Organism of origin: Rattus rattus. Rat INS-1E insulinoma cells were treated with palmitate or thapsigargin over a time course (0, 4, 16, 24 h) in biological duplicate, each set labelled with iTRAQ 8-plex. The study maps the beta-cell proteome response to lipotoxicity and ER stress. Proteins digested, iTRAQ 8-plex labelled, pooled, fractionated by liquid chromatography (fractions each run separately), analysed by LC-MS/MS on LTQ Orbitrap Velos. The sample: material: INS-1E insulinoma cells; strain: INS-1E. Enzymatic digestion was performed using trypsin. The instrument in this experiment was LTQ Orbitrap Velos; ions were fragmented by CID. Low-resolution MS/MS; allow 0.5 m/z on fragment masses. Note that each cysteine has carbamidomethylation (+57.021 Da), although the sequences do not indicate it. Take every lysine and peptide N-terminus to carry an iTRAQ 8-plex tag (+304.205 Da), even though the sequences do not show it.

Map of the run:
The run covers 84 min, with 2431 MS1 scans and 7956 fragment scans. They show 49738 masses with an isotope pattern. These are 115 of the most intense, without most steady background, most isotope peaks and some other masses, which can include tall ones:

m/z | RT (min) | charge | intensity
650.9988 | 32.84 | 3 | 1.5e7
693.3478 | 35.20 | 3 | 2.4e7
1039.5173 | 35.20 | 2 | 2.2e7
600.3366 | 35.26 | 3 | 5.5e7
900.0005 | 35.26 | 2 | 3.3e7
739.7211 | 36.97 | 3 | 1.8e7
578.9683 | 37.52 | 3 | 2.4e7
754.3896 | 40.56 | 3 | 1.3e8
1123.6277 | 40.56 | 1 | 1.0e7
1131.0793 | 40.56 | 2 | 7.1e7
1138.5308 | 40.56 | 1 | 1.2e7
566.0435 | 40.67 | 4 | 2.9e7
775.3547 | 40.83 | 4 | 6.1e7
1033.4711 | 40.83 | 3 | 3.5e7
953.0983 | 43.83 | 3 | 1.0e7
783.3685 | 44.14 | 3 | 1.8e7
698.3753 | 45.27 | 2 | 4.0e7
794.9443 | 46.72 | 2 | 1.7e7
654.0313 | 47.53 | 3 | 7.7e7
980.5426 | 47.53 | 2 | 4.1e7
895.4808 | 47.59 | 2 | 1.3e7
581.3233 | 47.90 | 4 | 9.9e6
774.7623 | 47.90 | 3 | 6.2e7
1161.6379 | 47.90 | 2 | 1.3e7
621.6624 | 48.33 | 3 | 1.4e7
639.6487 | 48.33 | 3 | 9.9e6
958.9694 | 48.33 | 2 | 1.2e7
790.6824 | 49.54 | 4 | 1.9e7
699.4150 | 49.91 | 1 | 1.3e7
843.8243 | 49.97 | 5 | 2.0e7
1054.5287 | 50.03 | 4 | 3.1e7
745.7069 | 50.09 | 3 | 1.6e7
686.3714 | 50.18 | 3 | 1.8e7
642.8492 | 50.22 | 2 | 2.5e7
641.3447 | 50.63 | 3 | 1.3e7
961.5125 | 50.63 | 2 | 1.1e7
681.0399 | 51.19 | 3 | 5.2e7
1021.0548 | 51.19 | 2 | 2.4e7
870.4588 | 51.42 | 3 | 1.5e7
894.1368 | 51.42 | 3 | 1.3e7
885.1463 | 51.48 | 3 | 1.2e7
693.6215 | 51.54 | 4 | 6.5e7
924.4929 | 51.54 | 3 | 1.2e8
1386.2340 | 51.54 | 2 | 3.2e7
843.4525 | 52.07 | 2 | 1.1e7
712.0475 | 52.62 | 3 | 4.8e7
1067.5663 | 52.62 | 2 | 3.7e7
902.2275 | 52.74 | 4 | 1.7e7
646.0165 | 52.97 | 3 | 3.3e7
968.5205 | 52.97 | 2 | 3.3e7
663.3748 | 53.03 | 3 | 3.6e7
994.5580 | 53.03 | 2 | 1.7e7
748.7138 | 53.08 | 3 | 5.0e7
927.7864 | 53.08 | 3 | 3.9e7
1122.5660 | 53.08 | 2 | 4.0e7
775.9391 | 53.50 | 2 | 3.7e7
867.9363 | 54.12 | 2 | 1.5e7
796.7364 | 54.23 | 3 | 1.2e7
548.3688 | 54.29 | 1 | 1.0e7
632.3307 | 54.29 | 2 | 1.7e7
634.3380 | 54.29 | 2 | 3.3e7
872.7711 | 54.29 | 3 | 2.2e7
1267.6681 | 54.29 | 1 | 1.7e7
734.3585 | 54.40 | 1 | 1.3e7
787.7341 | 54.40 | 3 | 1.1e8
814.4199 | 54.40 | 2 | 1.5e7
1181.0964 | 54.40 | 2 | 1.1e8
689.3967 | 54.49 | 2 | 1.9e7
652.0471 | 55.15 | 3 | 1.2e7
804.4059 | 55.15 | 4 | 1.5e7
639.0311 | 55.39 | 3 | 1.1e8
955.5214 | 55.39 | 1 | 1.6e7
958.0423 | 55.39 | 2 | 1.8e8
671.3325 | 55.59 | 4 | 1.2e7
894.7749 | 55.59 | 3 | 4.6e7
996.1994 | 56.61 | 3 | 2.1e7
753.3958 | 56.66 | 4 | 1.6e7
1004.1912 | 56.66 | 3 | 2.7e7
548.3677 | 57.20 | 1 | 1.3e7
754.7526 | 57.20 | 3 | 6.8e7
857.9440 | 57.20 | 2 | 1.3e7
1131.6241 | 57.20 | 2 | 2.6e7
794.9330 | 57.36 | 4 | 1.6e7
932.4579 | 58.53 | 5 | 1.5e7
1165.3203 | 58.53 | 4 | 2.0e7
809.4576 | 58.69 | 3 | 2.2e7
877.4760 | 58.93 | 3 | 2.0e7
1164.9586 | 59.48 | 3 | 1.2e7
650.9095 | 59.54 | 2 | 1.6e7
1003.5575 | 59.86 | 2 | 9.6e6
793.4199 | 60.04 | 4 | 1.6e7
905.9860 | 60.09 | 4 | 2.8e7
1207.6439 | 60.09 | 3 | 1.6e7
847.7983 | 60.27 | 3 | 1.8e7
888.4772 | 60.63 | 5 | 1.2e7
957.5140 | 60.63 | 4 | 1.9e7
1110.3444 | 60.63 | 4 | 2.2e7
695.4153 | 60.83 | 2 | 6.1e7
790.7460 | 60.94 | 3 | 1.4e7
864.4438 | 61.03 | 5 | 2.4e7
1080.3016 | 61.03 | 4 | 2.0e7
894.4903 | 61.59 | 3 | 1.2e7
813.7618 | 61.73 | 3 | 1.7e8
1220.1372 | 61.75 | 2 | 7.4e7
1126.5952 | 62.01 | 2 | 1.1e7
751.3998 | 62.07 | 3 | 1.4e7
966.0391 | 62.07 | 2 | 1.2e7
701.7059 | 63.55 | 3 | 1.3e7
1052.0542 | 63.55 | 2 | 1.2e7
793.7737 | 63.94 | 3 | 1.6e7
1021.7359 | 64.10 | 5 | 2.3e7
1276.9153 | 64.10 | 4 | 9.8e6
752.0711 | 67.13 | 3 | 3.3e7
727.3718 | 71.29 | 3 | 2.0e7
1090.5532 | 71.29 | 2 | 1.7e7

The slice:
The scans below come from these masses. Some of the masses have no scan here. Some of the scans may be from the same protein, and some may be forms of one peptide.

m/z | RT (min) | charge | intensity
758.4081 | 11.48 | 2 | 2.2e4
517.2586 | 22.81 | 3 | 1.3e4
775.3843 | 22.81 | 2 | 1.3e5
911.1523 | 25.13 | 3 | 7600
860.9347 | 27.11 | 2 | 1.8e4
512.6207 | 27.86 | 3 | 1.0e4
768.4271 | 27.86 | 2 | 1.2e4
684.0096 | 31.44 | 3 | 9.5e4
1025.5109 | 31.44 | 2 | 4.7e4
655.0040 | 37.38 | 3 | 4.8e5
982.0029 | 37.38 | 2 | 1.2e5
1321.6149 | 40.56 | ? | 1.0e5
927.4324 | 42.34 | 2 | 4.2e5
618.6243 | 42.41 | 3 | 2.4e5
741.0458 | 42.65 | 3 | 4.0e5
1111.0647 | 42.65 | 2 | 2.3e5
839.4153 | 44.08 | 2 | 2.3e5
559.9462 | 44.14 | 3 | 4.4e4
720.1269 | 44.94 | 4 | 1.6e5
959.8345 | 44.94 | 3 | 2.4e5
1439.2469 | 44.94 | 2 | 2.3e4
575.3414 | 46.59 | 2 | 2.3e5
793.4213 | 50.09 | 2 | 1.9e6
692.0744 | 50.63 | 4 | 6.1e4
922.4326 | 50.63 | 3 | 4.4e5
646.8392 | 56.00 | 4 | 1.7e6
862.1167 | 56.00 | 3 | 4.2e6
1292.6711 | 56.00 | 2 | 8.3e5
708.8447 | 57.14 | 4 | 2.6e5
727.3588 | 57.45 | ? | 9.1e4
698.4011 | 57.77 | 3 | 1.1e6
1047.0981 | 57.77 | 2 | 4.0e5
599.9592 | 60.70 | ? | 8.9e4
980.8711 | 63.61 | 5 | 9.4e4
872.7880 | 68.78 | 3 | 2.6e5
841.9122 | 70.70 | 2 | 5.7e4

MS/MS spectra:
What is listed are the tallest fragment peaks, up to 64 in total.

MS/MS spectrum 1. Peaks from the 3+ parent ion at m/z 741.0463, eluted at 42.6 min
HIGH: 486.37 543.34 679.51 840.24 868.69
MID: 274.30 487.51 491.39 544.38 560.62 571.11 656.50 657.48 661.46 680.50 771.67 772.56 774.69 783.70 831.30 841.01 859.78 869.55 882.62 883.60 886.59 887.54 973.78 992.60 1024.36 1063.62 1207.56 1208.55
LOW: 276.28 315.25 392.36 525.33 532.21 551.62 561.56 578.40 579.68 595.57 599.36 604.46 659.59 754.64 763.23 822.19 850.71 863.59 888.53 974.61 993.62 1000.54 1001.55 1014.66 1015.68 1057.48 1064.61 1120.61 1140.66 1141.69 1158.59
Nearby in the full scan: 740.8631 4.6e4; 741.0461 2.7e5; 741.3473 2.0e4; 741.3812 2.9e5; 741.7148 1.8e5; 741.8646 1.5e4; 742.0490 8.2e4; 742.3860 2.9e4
Matched peaks: 276.28 is y2, 392.36 is b1, 486.37 is y4, 487.51 is y4 iso1, 491.39 is b2, 543.34 is y5, 544.38 is y5 iso1, 578.40 is b3, 595.57 is b10-H2O++, 604.46 is b10++, 656.50 is y6, 657.48 is y6 iso1, 659.59 is b11-H2O++, 661.46 is b4-H2O, 679.51 is b4, 680.50 is b4 iso1, 783.70 is b13++, 840.24 is b14++, 863.59 is b6, 868.69 is b15++, 886.59 is y8, 887.54 is y8 iso1, 973.78 is b17++, 992.60 is b7, 993.62 is b7 iso1, 1014.66 is y9, 1024.36 is b18++, 1063.62 is b8, 1064.61 is b8 iso1, 1120.61 is b9, 1140.66 is y11-H2O, 1141.69 is y11-H2O iso1, 1158.59 is y11, 1207.56 is b10, 1208.55 is b10 iso1
Call: SVSTPSEAGSQDDLGPLTR
Match confidence: 0.99

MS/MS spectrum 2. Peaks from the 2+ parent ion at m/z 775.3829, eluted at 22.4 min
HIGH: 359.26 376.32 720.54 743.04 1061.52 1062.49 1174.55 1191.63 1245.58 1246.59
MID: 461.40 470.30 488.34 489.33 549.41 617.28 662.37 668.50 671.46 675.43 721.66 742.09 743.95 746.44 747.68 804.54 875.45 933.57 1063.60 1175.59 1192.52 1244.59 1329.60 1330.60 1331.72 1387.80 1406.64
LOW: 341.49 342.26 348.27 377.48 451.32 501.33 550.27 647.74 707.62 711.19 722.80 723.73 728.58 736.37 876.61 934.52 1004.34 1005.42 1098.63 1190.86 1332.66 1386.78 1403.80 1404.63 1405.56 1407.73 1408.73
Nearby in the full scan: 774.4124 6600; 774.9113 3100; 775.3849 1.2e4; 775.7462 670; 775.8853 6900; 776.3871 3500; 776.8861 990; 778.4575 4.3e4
Matched peaks: 342.26 is y3-NH3, 348.27 is a1, 359.26 is y3, 376.32 is b1, 377.48 is b1 iso1, 461.40 is a2, 470.30 is y4-H2O, 488.34 is y4, 489.33 is b2, 617.28 is y5, 675.43 is b4, 746.44 is y6, 804.54 is b5, 875.45 is y7, 876.61 is y7 iso1, 933.57 is b6, 934.52 is b6 iso1, 1004.34 is y8, 1005.42 is y8 iso1, 1061.52 is y9, 1174.55 is y10, 1175.59 is y10 iso1, 1191.63 is b8, 1192.52 is b8 iso1
Call: ALGEEEEEPSR
Match confidence: 0.99

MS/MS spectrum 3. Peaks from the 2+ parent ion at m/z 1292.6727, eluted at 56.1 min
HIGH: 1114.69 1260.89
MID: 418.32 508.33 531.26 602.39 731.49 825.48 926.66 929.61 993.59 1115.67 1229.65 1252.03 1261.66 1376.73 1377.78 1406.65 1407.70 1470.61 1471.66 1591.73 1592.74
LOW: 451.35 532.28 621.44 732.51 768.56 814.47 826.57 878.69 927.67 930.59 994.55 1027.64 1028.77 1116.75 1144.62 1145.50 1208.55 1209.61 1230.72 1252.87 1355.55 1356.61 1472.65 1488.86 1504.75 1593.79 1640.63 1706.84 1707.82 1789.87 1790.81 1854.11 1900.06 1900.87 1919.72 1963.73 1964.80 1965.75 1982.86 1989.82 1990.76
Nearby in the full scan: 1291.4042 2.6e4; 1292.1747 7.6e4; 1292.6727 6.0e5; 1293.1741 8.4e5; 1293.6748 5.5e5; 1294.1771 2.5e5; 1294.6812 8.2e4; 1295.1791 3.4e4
Matched peaks: 418.32 is b1, 451.35 is y1, 508.33 is y2, 531.26 is b2, 532.28 is b2 iso1, 602.39 is b3, 621.44 is y3, 731.49 is b4, 732.51 is b4 iso1, 768.56 is y4, 825.48 is y5, 826.57 is y5 iso1, 878.69 is b5, 926.66 is y6, 993.59 is b6, 994.55 is b6 iso1, 1027.64 is y7, 1028.77 is y7 iso1, 1114.69 is y8, 1115.67 is y8 iso1, 1208.55 is b8, 1209.61 is b8 iso1, 1229.65 is y9, 1230.72 is y9 iso1, 1355.55 is b9, 1376.73 is y10, 1377.78 is y10 iso1, 1470.61 is b10, 1471.66 is b10 iso1, 1504.75 is y11, 1591.73 is y12, 1592.74 is y12 iso1, 1640.63 is b12-H2O, 1706.84 is y13, 1707.82 is y13 iso1, 1963.73 is b15, 1982.86 is y15
Call: LLAEM[Oxidation]DSQFDSTTGFLGK
Match confidence: 0.99

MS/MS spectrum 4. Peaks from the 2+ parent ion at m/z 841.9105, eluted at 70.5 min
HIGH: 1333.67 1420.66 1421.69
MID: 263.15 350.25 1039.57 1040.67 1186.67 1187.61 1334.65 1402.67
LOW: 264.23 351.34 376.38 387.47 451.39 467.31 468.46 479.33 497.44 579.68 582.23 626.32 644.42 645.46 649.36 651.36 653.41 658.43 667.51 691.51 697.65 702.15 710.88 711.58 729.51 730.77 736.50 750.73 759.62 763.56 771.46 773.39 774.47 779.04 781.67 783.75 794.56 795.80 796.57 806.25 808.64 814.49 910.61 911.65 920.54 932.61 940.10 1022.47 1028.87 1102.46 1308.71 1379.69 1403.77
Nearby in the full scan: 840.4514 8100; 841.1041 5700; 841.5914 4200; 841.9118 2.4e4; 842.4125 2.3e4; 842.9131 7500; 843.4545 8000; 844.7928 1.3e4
Matched peaks: 263.15 is y2, 350.25 is y3, 351.34 is y3 iso1, 376.38 is b1, 479.33 is y4-H2O, 497.44 is y4, 626.32 is y5-H2O, 644.42 is y5, 649.36 is b3, 763.56 is b4, 773.39 is y6, 910.61 is b5, 911.65 is b5 iso1, 920.54 is y7, 1022.47 is b6-NH3, 1039.57 is b6, 1040.67 is b6 iso1, 1186.67 is b7, 1187.61 is b7 iso1, 1333.67 is b8, 1334.65 is b8 iso1, 1402.67 is b9-H2O, 1420.66 is b9, 1421.69 is b9 iso1
Call: ACLNFEFFSPF
Match confidence: 0.99

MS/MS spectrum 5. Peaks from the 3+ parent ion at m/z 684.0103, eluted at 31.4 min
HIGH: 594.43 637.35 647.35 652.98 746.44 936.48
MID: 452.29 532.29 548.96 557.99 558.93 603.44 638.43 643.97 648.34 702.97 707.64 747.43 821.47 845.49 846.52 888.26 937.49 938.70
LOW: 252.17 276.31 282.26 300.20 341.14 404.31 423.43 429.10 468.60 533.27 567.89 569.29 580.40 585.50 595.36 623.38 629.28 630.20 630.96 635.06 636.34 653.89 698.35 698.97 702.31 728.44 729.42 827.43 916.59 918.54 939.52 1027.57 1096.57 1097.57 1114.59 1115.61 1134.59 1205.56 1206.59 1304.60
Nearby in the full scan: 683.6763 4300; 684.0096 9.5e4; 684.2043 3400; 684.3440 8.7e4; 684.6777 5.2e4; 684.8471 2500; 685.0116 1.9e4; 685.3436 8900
Matched peaks: 276.31 is y2, 404.31 is y3, 423.43 is y7++, 452.29 is b1, 532.29 is y4, 533.27 is y4 iso1, 548.96 is y10-H2O++, 557.99 is y10++, 567.89 is b8++, 594.43 is b9-H2O++, 603.44 is b9++, 629.28 is y5-H2O, 637.35 is b3, 638.43 is b3 iso1, 643.97 is b10-H2O++, 647.35 is y5, 648.34 is y5 iso1, 652.98 is b10++, 698.35 is y13-H2O++, 702.31 is b11++, 707.64 is y13++, 728.44 is y6-H2O, 746.44 is y6, 747.43 is y6 iso1, 821.47 is b5, 827.43 is y7-H2O, 845.49 is y7, 846.52 is y7 iso1, 888.26 is b14++, 916.59 is y8, 918.54 is b6-H2O, 936.48 is b6, 937.49 is b6 iso1, 938.70 is b15++, 1096.57 is y10-H2O, 1114.59 is y10, 1115.61 is y10 iso1, 1134.59 is b8, 1205.56 is b9, 1206.59 is b9 iso1, 1304.60 is b10
Call: M[Oxidation]GQPSDPTAVVDQQTR
Match confidence: 0.99

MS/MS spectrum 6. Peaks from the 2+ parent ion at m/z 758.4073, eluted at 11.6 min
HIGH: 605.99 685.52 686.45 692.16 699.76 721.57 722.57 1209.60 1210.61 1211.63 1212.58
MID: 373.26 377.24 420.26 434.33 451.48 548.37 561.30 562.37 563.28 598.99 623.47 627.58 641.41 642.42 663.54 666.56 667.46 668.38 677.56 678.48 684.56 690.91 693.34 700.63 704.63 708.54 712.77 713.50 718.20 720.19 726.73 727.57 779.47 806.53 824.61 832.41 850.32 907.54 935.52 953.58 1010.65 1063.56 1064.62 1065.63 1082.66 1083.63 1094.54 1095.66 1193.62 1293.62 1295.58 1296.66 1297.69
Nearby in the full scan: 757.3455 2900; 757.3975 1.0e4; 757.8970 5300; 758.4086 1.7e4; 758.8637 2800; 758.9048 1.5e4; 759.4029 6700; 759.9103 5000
Matched peaks: 434.33 is b1, 451.48 is y1, 563.28 is b2, 666.56 is y4, 692.16 is b3, 693.34 is b3 iso1, 779.47 is b4, 806.53 is y6-H2O, 824.61 is y6, 832.41 is b5-H2O, 850.32 is b5, 907.54 is b6, 953.58 is y7, 1064.62 is y8-H2O, 1065.63 is b8 or y8-NH3, 1082.66 is y8, 1083.63 is y8 iso1
Call: EEESAGGTK
Match confidence: 0.99

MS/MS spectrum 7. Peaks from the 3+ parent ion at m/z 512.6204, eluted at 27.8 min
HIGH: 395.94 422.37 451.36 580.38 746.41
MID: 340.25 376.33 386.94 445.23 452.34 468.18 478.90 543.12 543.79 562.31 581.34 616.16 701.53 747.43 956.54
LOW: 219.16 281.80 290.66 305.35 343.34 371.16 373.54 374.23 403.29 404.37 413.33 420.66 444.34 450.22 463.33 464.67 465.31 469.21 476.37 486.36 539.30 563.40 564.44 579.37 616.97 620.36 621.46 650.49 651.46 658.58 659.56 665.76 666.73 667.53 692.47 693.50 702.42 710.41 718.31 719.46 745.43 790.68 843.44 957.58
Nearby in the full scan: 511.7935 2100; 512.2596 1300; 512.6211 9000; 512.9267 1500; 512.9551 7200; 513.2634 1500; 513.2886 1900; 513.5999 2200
Matched peaks: 395.94 is b4++, 422.37 is y8++, 451.36 is b5-H2O++, 478.90 is y9++, 543.12 is y10++, 562.31 is b2-H2O, 580.38 is b2, 581.34 is b2 iso1, 693.50 is b3, 746.41 is y7, 747.43 is y7 iso1, 843.44 is y8, 956.54 is y9, 957.58 is y9 iso1
Call: FQLPEGSQGLR
Match confidence: 0.90

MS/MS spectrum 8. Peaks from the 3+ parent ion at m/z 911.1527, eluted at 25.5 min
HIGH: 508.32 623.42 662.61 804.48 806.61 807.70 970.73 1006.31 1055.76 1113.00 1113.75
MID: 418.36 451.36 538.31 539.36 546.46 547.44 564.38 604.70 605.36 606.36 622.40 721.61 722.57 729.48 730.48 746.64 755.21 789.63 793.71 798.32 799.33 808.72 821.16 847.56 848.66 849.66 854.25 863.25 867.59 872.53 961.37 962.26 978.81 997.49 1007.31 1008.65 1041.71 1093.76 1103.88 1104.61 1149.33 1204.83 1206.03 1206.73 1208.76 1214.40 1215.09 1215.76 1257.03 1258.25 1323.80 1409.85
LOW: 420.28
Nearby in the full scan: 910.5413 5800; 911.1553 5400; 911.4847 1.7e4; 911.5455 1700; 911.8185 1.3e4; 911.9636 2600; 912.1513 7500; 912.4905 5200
Matched peaks: 418.36 is b1, 451.36 is y1, 508.32 is y2, 546.46 is b2, 547.44 is b4++, 622.40 is y3, 662.61 is b6++, 721.61 is y4, 755.21 is b8++, 789.63 is b9-H2O++, 798.32 is b9++, 863.25 is b10++, 970.73 is b12++, 978.81 is b3, 1006.31 is b13++, 1055.76 is b14++, 1093.76 is b4 or y15++, 1113.00 is b15++, 1208.76 is b5, 1323.80 is b6
Call: IQKDDDGQSESQAVNGK
Match confidence: 0.90

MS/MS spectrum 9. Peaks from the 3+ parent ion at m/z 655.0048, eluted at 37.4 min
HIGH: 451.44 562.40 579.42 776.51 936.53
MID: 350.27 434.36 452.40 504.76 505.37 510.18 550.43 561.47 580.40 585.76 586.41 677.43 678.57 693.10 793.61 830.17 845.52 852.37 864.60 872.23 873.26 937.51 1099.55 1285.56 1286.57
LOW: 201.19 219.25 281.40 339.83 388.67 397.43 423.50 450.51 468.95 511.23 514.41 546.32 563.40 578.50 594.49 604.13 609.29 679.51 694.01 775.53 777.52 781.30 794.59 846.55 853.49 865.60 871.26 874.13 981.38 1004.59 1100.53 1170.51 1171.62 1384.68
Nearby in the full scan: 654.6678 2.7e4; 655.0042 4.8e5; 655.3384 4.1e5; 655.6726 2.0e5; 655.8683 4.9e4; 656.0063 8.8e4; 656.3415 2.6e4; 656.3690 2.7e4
Matched peaks: 339.83 is y3++, 397.43 is y4++, 434.36 is b1, 451.44 is y1, 452.40 is y1 iso1, 468.95 is b6++, 505.37 is b2, 514.41 is y6++, 550.43 is b7++, 561.47 is y2-H2O, 562.40 is b3, 563.40 is b3 iso1, 579.42 is y2, 580.40 is y2 iso1, 594.49 is y7++, 677.43 is b4, 678.57 is y3, 679.51 is y3 iso1, 693.10 is b10++, 775.53 is y4-H2O, 776.51 is b5, 777.52 is b5 iso1, 793.61 is y4, 794.59 is y4 iso1, 864.60 is y5, 865.60 is y5 iso1, 936.53 is b6, 937.51 is b6 iso1, 1099.55 is b7, 1100.53 is b7 iso1, 1285.56 is b9, 1286.57 is b9 iso1, 1384.68 is b10
Call: EAGDVCYADVQK
Match confidence: 0.99

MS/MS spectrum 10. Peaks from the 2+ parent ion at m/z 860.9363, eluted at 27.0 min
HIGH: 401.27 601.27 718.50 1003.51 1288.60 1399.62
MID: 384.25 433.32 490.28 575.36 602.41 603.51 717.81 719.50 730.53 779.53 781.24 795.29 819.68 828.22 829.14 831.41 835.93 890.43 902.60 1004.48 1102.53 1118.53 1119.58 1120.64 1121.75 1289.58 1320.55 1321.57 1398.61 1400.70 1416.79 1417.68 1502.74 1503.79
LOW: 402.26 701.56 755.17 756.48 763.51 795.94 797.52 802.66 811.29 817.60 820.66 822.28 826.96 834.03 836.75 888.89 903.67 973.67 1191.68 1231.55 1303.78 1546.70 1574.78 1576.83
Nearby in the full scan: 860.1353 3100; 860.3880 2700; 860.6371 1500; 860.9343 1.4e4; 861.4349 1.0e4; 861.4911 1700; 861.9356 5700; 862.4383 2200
Matched peaks: 384.25 is y3-NH3, 401.27 is y3, 402.26 is y3 iso1, 433.32 is b1, 490.28 is b2, 575.36 is a3, 601.27 is y5, 602.41 is y5 iso1, 603.51 is b3, 718.50 is b4, 719.50 is b4 iso1, 831.41 is y7, 890.43 is b6, 902.60 is y8, 903.67 is y8 iso1, 1003.51 is y9, 1004.48 is y9 iso1, 1102.53 is b8-H2O, 1118.53 is y10, 1119.58 is y10 iso1, 1120.64 is b8, 1121.75 is b8 iso1, 1191.68 is b9, 1231.55 is y11, 1288.60 is y12, 1289.58 is y12 iso1, 1320.55 is b10, 1321.57 is b10 iso1, 1546.70 is b12
Call: QGLDTATEAEPER
Match confidence: 0.99

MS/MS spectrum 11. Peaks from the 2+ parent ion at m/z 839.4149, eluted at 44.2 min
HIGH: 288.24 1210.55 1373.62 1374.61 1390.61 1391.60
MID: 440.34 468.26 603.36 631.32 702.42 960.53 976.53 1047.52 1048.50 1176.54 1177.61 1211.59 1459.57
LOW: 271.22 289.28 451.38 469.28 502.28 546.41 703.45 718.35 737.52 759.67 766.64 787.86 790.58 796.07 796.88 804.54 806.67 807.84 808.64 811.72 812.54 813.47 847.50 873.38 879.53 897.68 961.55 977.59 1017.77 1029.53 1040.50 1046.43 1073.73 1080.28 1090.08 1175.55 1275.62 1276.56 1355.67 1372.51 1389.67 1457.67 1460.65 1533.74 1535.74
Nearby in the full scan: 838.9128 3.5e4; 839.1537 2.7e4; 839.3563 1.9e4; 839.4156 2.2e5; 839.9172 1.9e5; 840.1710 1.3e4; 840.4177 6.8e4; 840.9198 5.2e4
Matched peaks: 271.22 is y2-NH3, 288.24 is y2, 440.34 is a1, 468.26 is b1, 469.28 is b1 iso1, 502.28 is y4, 603.36 is a2, 631.32 is b2 or y5, 702.42 is y6, 703.45 is y6 iso1, 718.35 is b3, 813.47 is y7-H2O, 847.50 is b4, 960.53 is y8, 961.55 is y8 iso1, 976.53 is b5, 977.59 is b5 iso1, 1047.52 is y9, 1048.50 is y9 iso1, 1176.54 is b7, 1177.61 is b7 iso1, 1210.55 is y10, 1211.59 is y10 iso1, 1275.62 is b8, 1276.56 is b8 iso1, 1390.61 is b9, 1391.60 is b9 iso1
Call: YYSEEAEVDLR
Match confidence: 0.99

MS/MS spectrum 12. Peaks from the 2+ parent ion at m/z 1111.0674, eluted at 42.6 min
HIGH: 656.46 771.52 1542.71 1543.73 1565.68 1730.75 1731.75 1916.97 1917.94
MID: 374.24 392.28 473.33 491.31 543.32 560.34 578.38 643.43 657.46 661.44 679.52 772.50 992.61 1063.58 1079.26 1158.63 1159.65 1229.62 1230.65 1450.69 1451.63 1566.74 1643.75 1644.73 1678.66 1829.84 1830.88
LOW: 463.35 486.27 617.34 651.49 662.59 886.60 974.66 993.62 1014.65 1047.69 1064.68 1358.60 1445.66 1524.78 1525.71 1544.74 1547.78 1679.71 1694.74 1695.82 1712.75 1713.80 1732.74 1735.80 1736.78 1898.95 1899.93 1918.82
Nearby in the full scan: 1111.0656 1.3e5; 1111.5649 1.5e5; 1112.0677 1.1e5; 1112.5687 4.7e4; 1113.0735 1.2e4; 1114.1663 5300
The same neutral mass as scan 1, at another charge and at about the same time. Recurring here: scan 1's b7, b8, y4, y5, y6, y8, y9 and y11.
Matched peaks: 392.28 is b1, 463.35 is a2, 473.33 is b2-H2O, 486.27 is y4, 491.31 is b2, 543.32 is y5, 560.34 is b3-H2O, 578.38 is b3, 651.49 is a4, 656.46 is y6, 657.46 is y6 iso1, 661.44 is b4-H2O, 662.59 is b4-H2O iso1, 679.52 is b4, 771.52 is y7, 772.50 is y7 iso1, 886.60 is y8, 974.66 is b7-H2O, 992.61 is b7, 993.62 is b7 iso1, 1014.65 is y9, 1063.58 is b8, 1064.68 is b8 iso1, 1158.63 is y11, 1159.65 is y11 iso1, 1229.62 is y12, 1230.65 is y12 iso1, 1358.60 is y13, 1445.66 is y14, 1450.69 is b12, 1451.63 is b12 iso1, 1524.78 is y15-H2O, 1525.71 is y15-NH3, 1542.71 is y15, 1543.73 is y15 iso1, 1547.78 is b13-H2O, 1565.68 is b13, 1566.74 is b13 iso1, 1643.75 is y16, 1644.73 is y16 iso1, 1678.66 is b14, 1679.71 is b14 iso1, 1712.75 is y17-H2O, 1713.80 is y17-NH3, 1730.75 is y17, 1731.75 is y17 iso1, 1735.80 is b15, 1736.78 is b15 iso1, 1829.84 is y18, 1830.88 is y18 iso1
Call: SVSTPSEAGSQDDLGPLTR
Match confidence: 0.99

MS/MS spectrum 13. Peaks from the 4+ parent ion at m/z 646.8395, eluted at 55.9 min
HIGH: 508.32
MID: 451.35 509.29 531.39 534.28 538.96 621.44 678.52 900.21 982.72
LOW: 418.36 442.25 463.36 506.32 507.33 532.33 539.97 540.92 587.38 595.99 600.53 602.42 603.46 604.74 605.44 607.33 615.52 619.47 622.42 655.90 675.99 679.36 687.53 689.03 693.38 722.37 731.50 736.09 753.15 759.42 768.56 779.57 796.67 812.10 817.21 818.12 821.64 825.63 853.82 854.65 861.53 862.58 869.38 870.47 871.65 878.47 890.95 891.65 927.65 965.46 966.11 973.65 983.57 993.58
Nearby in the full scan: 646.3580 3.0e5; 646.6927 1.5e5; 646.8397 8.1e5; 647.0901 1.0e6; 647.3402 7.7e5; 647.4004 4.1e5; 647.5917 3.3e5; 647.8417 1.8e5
Same neutral mass as scan 3, at another charge and at about the same time. Recurring here: scan 3's b3, b4, b5, b6, y1, y2, y3 and y4.
Matched peaks: 418.36 is b1, 451.35 is y1, 508.32 is y2, 509.29 is y2 iso1, 531.39 is b2, 532.33 is b2 iso1, 540.92 is b7++, 602.42 is b3, 621.44 is y3, 622.42 is y3 iso1, 678.52 is b9++, 689.03 is y10++, 731.50 is b4, 768.56 is y4, 878.47 is b5, 900.21 is b14-H2O++, 982.72 is b15++, 993.58 is b6
Call: LLAEM[Oxidation]DSQFDSTTGFLGK
Match confidence: 0.99

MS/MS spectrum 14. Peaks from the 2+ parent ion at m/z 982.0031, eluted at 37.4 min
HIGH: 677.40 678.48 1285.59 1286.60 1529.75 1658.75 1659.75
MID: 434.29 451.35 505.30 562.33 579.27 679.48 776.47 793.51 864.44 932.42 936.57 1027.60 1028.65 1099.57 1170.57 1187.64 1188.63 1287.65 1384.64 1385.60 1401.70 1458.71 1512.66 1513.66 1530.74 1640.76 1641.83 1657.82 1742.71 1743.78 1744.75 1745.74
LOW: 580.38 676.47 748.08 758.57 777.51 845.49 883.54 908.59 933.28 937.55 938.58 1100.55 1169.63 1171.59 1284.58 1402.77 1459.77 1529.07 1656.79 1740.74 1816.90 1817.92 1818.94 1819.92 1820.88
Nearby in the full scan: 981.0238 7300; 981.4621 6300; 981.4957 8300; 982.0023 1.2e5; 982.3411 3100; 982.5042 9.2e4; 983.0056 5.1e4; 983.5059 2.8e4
The same neutral mass as scan 9, at another charge and at about the same time. Shared peaks include scan 9's b7, b9, b10, y1, y2, y3, y4 and y5.
Matched peaks: 434.29 is b1, 451.35 is y1, 505.30 is b2, 562.33 is b3, 579.27 is y2, 580.38 is y2 iso1, 677.40 is b4, 678.48 is y3, 679.48 is y3 iso1, 758.57 is b5-H2O, 776.47 is b5, 777.51 is b5 iso1, 793.51 is y4, 864.44 is y5, 908.59 is a6, 936.57 is b6, 937.55 is b6 iso1, 1027.60 is y6, 1028.65 is y6 iso1, 1099.57 is b7, 1100.55 is b7 iso1, 1169.63 is y7-H2O, 1170.57 is b8, 1171.59 is b8 iso1, 1187.64 is y7, 1188.63 is y7 iso1, 1285.59 is b9, 1286.60 is y8, 1287.65 is y8 iso1, 1384.64 is b10, 1385.60 is b10 iso1, 1401.70 is y9, 1402.77 is y9 iso1, 1458.71 is y10, 1459.77 is y10 iso1, 1512.66 is b11, 1513.66 is b11 iso1, 1529.75 is y11, 1530.74 is y11 iso1
Call: EAGDVCYADVQK
Match confidence: 0.99

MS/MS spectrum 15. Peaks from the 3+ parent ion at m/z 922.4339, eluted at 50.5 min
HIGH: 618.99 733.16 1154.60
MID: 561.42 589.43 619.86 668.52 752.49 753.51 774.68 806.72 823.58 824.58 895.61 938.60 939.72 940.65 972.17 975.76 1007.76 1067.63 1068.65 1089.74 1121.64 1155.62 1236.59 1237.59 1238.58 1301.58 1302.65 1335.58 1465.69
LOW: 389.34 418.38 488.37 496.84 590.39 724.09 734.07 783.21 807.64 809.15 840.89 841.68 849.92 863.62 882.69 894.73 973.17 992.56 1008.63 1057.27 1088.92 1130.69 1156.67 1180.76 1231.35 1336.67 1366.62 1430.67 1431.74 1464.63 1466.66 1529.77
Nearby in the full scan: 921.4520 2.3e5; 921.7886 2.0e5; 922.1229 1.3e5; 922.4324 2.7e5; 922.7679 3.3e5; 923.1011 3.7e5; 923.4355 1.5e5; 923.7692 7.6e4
Matched peaks: 389.34 is y3, 418.38 is b1, 488.37 is y4, 496.84 is b5++, 561.42 is b6++, 589.43 is y5, 590.39 is y5 iso1, 618.99 is b7++, 668.52 is b8++, 733.16 is b9++, 752.49 is y6, 753.51 is y6 iso1, 806.72 is b10++, 823.58 is y7, 824.58 is y7 iso1, 840.89 is b11-H2O++, 849.92 is b11++, 863.62 is b4, 938.60 is y8, 939.72 is y8 iso1, 972.17 is b13++, 992.56 is b5, 1007.76 is b14++ or y17-H2O++, 1067.63 is y9, 1068.65 is y9 iso1, 1088.92 is b15++, 1121.64 is b6, 1130.69 is b16-H2O++, 1154.60 is y10, 1155.62 is y10 iso1, 1236.59 is b7, 1301.58 is y11, 1302.65 is y11 iso1, 1335.58 is b8, 1336.67 is b8 iso1, 1430.67 is y12, 1431.74 is y12 iso1, 1464.63 is b9, 1465.69 is b9 iso1, 1529.77 is y13
Call: IRCEEEDVEM[Oxidation]SEDAYTVLTR
Match confidence: 0.99

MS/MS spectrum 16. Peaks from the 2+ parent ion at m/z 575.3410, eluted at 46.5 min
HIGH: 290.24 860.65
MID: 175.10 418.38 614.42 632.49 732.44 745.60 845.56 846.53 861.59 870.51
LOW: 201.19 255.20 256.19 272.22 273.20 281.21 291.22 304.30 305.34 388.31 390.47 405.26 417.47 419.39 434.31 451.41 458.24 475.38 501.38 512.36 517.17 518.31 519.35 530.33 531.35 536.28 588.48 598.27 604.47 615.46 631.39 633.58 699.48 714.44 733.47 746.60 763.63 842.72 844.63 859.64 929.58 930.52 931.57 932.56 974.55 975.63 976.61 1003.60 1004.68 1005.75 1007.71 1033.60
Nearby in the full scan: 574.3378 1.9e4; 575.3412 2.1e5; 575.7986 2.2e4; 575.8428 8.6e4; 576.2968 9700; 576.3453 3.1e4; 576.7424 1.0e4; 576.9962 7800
Matched peaks: 175.10 is y1, 272.22 is y2-H2O, 273.20 is y2-NH3, 290.24 is y2, 405.26 is y3, 519.35 is b2, 604.47 is a3, 614.42 is y5-NH3 or b3-H2O, 631.39 is y5, 632.49 is b3, 633.58 is b3 iso1, 745.60 is b4, 746.60 is b4 iso1, 860.65 is b5, 861.59 is b5 iso1, 975.63 is b6, 976.61 is b6 iso1
Call: TLIIDDR
Match confidence: 0.50
Close rivals: LTIIDDR (prob. 0.45)
These differ by one swap of neighbours.

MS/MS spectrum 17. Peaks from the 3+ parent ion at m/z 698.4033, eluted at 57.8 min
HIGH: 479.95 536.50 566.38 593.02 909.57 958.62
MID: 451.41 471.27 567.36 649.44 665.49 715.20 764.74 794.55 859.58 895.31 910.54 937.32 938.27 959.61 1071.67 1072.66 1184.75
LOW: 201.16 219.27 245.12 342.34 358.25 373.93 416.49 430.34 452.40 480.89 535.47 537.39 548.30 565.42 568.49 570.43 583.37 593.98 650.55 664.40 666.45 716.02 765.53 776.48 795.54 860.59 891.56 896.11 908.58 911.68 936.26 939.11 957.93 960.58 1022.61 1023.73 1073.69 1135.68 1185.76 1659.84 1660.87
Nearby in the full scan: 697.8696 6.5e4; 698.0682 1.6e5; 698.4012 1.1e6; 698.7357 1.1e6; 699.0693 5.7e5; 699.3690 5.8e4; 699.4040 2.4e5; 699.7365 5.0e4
Matched peaks: 451.41 is y1, 452.40 is y1 iso1, 471.27 is b6-H2O++ or b6-NH3++, 479.95 is b6++, 535.47 is b2, 536.50 is b7++, 566.38 is y2, 567.36 is y2 iso1, 593.02 is b8++, 649.44 is b3, 665.49 is y3, 666.45 is y3 iso1, 715.20 is b10++, 764.74 is b11++, 776.48 is y4-H2O, 794.55 is y4, 795.54 is y4 iso1, 859.58 is b5, 860.59 is b5 iso1, 891.56 is y5-H2O, 909.57 is y5, 910.54 is y5 iso1, 958.62 is b6, 959.61 is b6 iso1, 1022.61 is y6, 1023.73 is y6 iso1, 1071.67 is b7, 1072.66 is b7 iso1, 1135.68 is y7, 1184.75 is b8, 1185.76 is b8 iso1
Call: TENPLVLIDEVDK
Match confidence: 0.99

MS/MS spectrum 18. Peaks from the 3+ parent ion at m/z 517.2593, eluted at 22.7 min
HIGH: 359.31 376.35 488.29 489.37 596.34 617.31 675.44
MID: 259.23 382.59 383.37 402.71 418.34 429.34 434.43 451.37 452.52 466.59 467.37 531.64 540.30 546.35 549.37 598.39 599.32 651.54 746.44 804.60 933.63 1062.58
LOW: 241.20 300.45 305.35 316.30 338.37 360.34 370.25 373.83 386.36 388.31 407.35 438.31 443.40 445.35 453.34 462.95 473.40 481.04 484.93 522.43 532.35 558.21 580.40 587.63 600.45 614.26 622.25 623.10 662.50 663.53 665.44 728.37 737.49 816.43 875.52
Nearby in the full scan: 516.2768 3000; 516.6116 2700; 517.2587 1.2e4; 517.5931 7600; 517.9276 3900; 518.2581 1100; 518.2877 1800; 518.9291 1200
The same neutral mass as scan 2, in a different charge state and at about the same time. Shared peaks include scan 2's b4, b5, b6, y3, y4, y5, y6 and y7.
Matched peaks: 359.31 is y3, 360.34 is y3 iso1, 373.83 is y6++, 376.35 is b1, 402.71 is b5++, 429.34 is y7-H2O++, 438.31 is y7++, 467.37 is b6++, 488.29 is y4, 489.37 is b2, 531.64 is y9++ or b7++, 546.35 is b3, 596.34 is b8++, 617.31 is y5, 675.44 is b4, 746.44 is y6, 804.60 is b5, 875.52 is y7, 933.63 is b6, 1062.58 is b7
Call: ALGEEEEEPSR
Match confidence: 0.99

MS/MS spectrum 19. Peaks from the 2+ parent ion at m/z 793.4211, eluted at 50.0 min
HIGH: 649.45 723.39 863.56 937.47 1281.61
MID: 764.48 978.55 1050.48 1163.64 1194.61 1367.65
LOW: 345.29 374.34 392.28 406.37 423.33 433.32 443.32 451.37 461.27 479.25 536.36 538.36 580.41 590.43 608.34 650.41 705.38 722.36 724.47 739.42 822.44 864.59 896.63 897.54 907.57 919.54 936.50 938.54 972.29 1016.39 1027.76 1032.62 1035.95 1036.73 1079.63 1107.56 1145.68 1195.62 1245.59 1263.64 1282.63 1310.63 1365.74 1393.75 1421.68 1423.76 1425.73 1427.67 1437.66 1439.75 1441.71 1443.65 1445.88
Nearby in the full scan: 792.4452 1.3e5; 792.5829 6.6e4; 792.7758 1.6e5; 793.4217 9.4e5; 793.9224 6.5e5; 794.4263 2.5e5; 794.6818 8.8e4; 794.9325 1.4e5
Matched peaks: 392.28 is b1, 423.33 is y3, 451.37 is a2, 461.27 is b2-H2O, 479.25 is b2, 536.36 is y4, 580.41 is a3, 590.43 is b3-H2O, 608.34 is b3, 649.45 is y5, 650.41 is y5 iso1, 705.38 is b4-H2O, 723.39 is b4, 724.47 is b4 iso1, 764.48 is y6, 822.44 is b5, 863.56 is y7, 864.59 is y7 iso1, 919.54 is b6-H2O, 937.47 is b6, 938.54 is b6 iso1, 978.55 is y8, 1032.62 is b7-H2O, 1050.48 is b7, 1107.56 is y9, 1145.68 is b8-H2O, 1163.64 is b8, 1194.61 is y10, 1195.62 is y10 iso1, 1310.63 is b9, 1393.75 is b10-H2O
Call: SSEDVDIIFTR
Match confidence: 0.99

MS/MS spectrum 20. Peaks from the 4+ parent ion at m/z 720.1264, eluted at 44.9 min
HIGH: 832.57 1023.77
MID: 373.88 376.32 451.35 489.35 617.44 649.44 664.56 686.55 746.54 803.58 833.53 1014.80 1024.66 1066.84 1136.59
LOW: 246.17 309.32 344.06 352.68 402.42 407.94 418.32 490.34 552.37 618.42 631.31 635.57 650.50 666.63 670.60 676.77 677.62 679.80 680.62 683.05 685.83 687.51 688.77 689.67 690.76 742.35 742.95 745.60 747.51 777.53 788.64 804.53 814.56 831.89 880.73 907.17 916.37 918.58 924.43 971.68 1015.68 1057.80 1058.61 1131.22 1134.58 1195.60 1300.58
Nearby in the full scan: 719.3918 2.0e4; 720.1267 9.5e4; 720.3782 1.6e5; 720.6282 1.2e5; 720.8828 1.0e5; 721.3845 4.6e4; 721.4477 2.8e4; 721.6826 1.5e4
Matched peaks: 373.88 is y4++, 376.32 is b1, 402.42 is y5++, 451.35 is y1, 489.35 is b2, 490.34 is b2 iso1, 552.37 is y2, 617.44 is b3, 618.42 is b3 iso1, 649.44 is y3, 650.50 is y3 iso1, 685.83 is b10-H2O++, 688.77 is y10++, 745.60 is y11++, 746.54 is y4, 747.51 is y4 iso1, 803.58 is y5, 814.56 is b5-H2O, 832.57 is b5, 833.53 is b5 iso1, 880.73 is b13++, 918.58 is y6, 971.68 is b15-H2O++, 1014.80 is y16-H2O++, 1023.77 is y16++, 1057.80 is b17-H2O++, 1066.84 is b17++, 1131.22 is y18++
Call: ALQSQPETQTLEEAEDGPPTK
Match confidence: 0.99

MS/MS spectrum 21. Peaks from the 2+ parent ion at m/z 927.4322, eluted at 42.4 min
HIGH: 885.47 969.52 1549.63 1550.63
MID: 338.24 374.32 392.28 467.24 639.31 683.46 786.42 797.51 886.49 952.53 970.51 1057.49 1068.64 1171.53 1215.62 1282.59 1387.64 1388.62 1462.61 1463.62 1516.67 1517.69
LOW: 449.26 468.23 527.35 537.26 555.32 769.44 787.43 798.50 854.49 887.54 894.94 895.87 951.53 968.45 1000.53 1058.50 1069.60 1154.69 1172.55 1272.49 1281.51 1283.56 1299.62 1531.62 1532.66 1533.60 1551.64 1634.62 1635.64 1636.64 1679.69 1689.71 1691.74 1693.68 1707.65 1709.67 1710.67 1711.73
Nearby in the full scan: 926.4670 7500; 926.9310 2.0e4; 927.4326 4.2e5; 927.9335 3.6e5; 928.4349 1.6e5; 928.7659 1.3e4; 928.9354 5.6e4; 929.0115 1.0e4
Matched peaks: 338.24 is y2, 392.28 is b1, 449.26 is y3-H2O, 467.24 is y3, 468.23 is y3 iso1, 527.35 is a2, 537.26 is b2-H2O, 555.32 is b2, 639.31 is y5, 683.46 is b3, 786.42 is y6, 787.43 is y6 iso1, 797.51 is b4, 798.50 is b4 iso1, 854.49 is b5, 885.47 is y7, 886.49 is y7 iso1, 951.53 is b6-H2O, 952.53 is b6-NH3, 969.52 is b6, 970.51 is b6 iso1, 1000.53 is y8, 1057.49 is y9, 1058.50 is y9 iso1, 1068.64 is b7, 1069.60 is b7 iso1, 1171.53 is y10, 1172.55 is y10 iso1, 1215.62 is b8, 1281.51 is y11-H2O, 1282.59 is y11-NH3, 1283.56 is y11-NH3 iso1, 1299.62 is y11, 1387.64 is b10, 1388.62 is b10 iso1, 1462.61 is y12, 1463.62 is y12 iso1, 1516.67 is b11, 1517.69 is b11 iso1, 1679.69 is b12
Call: SYQNGDVFGDEYR
Match confidence: 0.99

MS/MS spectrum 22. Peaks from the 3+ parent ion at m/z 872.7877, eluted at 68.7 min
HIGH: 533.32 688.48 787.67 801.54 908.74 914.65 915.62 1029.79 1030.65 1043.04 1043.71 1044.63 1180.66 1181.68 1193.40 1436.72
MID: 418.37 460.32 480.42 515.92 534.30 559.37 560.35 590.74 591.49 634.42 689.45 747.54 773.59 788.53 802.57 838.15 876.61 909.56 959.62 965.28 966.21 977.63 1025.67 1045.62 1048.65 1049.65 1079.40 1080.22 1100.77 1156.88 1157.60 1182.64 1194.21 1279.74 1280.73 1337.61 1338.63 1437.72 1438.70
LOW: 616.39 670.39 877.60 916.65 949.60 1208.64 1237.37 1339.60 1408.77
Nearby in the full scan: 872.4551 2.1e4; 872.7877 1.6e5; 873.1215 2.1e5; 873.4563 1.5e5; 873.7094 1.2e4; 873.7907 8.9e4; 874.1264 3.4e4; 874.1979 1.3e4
Matched peaks: 418.37 is b1, 460.32 is y4, 533.32 is b2, 534.30 is b2 iso1, 559.37 is y5, 560.35 is y5 iso1, 590.74 is y10++, 616.39 is b3-H2O, 634.42 is b3, 670.39 is y6-H2O, 688.48 is y6, 689.45 is y6 iso1, 747.54 is b4, 787.67 is b11++, 801.54 is y7, 802.57 is y7 iso1, 876.61 is b5, 877.60 is b5 iso1, 908.74 is b13++, 914.65 is y8, 915.62 is y8 iso1, 949.60 is a6, 959.62 is b6-H2O, 965.28 is b14++, 977.63 is b6, 1025.67 is y9-H2O, 1029.79 is b15++, 1043.71 is y9, 1044.63 is y9 iso1, 1048.65 is b7, 1049.65 is b7 iso1, 1079.40 is b16++, 1180.66 is y10, 1181.68 is y10 iso1, 1193.40 is b18++, 1208.64 is b8, 1279.74 is y11, 1280.73 is y11 iso1, 1337.61 is b9, 1338.63 is b9 iso1, 1408.77 is y12, 1436.72 is b10, 1437.72 is b10 iso1
Call: LDTLETACEVHEILEVLDGR
Match confidence: 0.99

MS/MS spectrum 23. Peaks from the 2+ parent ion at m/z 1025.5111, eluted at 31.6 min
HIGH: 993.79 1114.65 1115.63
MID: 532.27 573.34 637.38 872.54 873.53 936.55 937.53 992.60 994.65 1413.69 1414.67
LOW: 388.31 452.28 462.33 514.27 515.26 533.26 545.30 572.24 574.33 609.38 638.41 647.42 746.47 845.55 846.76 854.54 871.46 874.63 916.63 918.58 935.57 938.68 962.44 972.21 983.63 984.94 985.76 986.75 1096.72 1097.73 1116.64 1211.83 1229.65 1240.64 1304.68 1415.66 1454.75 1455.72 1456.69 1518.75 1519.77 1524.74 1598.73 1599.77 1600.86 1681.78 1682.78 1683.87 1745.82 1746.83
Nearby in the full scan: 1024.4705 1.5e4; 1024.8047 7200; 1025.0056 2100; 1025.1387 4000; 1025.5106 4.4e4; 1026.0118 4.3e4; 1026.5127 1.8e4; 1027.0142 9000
The same neutral mass as scan 5, at another charge and at about the same time. Recurring here: that scan's b6, b10, y4, y5, y6, y7, y8 and y10.
Matched peaks: 452.28 is b1, 514.27 is y4-H2O, 532.27 is y4, 533.26 is y4 iso1, 609.38 is a3, 637.38 is b3, 638.41 is b3 iso1, 647.42 is y5, 746.47 is y6, 845.55 is y7, 916.63 is y8, 918.58 is b6-H2O, 936.55 is b6, 937.53 is b6 iso1, 1096.72 is y10-H2O, 1097.73 is y10-H2O iso1, 1114.65 is y10, 1115.63 is y10 iso1, 1229.65 is y11, 1304.68 is b10, 1413.69 is y13, 1414.67 is y13 iso1, 1518.75 is b12, 1519.77 is b12 iso1, 1524.74 is y14-NH3, 1598.73 is y15, 1599.77 is y15 iso1
Call: M[Oxidation]GQPSDPTAVVDQQTR
Match confidence: 0.99

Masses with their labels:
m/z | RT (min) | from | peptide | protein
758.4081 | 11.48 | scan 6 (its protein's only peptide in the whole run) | EEESAGGTK | Ube2m (rests on one peptide)
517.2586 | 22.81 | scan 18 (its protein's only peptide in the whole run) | ALGEEEEEPSR | Zfp428 (rests on one peptide)
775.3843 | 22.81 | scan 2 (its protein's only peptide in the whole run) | ALGEEEEEPSR | Zfp428 (rests on one peptide)
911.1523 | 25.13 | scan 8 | IQKDDDGQSESQAVNGK | Chga
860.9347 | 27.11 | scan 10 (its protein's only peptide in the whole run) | QGLDTATEAEPER | Fam83h (rests on one peptide)
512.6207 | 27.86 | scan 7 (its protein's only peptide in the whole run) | FQLPEGSQGLR | Cyp2ab1 (rests on one peptide)
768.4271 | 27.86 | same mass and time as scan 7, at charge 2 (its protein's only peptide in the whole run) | FQLPEGSQGLR | Cyp2ab1 (rests on one peptide)
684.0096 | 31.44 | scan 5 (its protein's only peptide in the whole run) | M[Oxidation]GQPSDPTAVVDQQTR | Chdh (rests on one peptide)
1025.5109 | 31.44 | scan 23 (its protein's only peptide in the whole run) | M[Oxidation]GQPSDPTAVVDQQTR | Chdh (rests on one peptide)
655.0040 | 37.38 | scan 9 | EAGDVCYADVQK | Srsf9
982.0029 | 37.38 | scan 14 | EAGDVCYADVQK | Srsf9
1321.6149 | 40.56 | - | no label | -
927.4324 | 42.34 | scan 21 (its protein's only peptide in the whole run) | SYQNGDVFGDEYR | C13h1orf21 (rests on one peptide)
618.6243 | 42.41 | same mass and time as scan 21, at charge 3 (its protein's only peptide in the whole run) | SYQNGDVFGDEYR | C13h1orf21 (rests on one peptide)
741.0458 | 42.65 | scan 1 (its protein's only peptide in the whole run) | SVSTPSEAGSQDDLGPLTR | Dync1i1 (rests on one peptide)
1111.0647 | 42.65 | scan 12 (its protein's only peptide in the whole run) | SVSTPSEAGSQDDLGPLTR | Dync1i1 (rests on one peptide)
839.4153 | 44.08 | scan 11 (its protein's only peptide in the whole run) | YYSEEAEVDLR | Thoc5 (rests on one peptide)
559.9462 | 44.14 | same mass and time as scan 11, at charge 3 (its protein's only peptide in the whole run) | YYSEEAEVDLR | Thoc5 (rests on one peptide)
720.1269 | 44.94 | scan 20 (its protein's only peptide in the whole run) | ALQSQPETQTLEEAEDGPPTK | Toe1 (rests on one peptide)
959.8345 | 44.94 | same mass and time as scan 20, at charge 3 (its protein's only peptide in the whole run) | ALQSQPETQTLEEAEDGPPTK | Toe1 (rests on one peptide)
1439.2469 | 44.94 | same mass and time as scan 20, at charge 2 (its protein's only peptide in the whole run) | ALQSQPETQTLEEAEDGPPTK | Toe1 (rests on one peptide)
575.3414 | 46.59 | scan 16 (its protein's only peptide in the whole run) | TLIIDDR (uncertain) | Pdp2, if the peptide is right (rests on one peptide)
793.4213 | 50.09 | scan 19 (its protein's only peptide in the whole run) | SSEDVDIIFTR | Rapgef4 (rests on one peptide)
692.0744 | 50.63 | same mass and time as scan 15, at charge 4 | IRCEEEDVEM[Oxidation]SEDAYTVLTR | Ruvbl2
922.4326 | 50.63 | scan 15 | IRCEEEDVEM[Oxidation]SEDAYTVLTR | Ruvbl2
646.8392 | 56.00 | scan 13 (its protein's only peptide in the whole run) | LLAEM[Oxidation]DSQFDSTTGFLGK | Bet1 (rests on one peptide)
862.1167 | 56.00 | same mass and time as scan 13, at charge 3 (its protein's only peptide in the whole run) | LLAEM[Oxidation]DSQFDSTTGFLGK | Bet1 (rests on one peptide)
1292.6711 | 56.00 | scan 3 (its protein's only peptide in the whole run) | LLAEM[Oxidation]DSQFDSTTGFLGK | Bet1 (rests on one peptide)
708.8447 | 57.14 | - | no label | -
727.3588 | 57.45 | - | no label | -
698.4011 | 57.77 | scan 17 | TENPLVLIDEVDK | Lonp1
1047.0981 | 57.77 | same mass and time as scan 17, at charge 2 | TENPLVLIDEVDK | Lonp1
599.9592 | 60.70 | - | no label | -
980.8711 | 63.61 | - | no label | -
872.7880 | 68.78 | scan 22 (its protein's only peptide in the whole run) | LDTLETACEVHEILEVLDGR | Cc2d1a (rests on one peptide)
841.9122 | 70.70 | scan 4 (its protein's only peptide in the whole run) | ACLNFEFFSPF | Ide (rests on one peptide)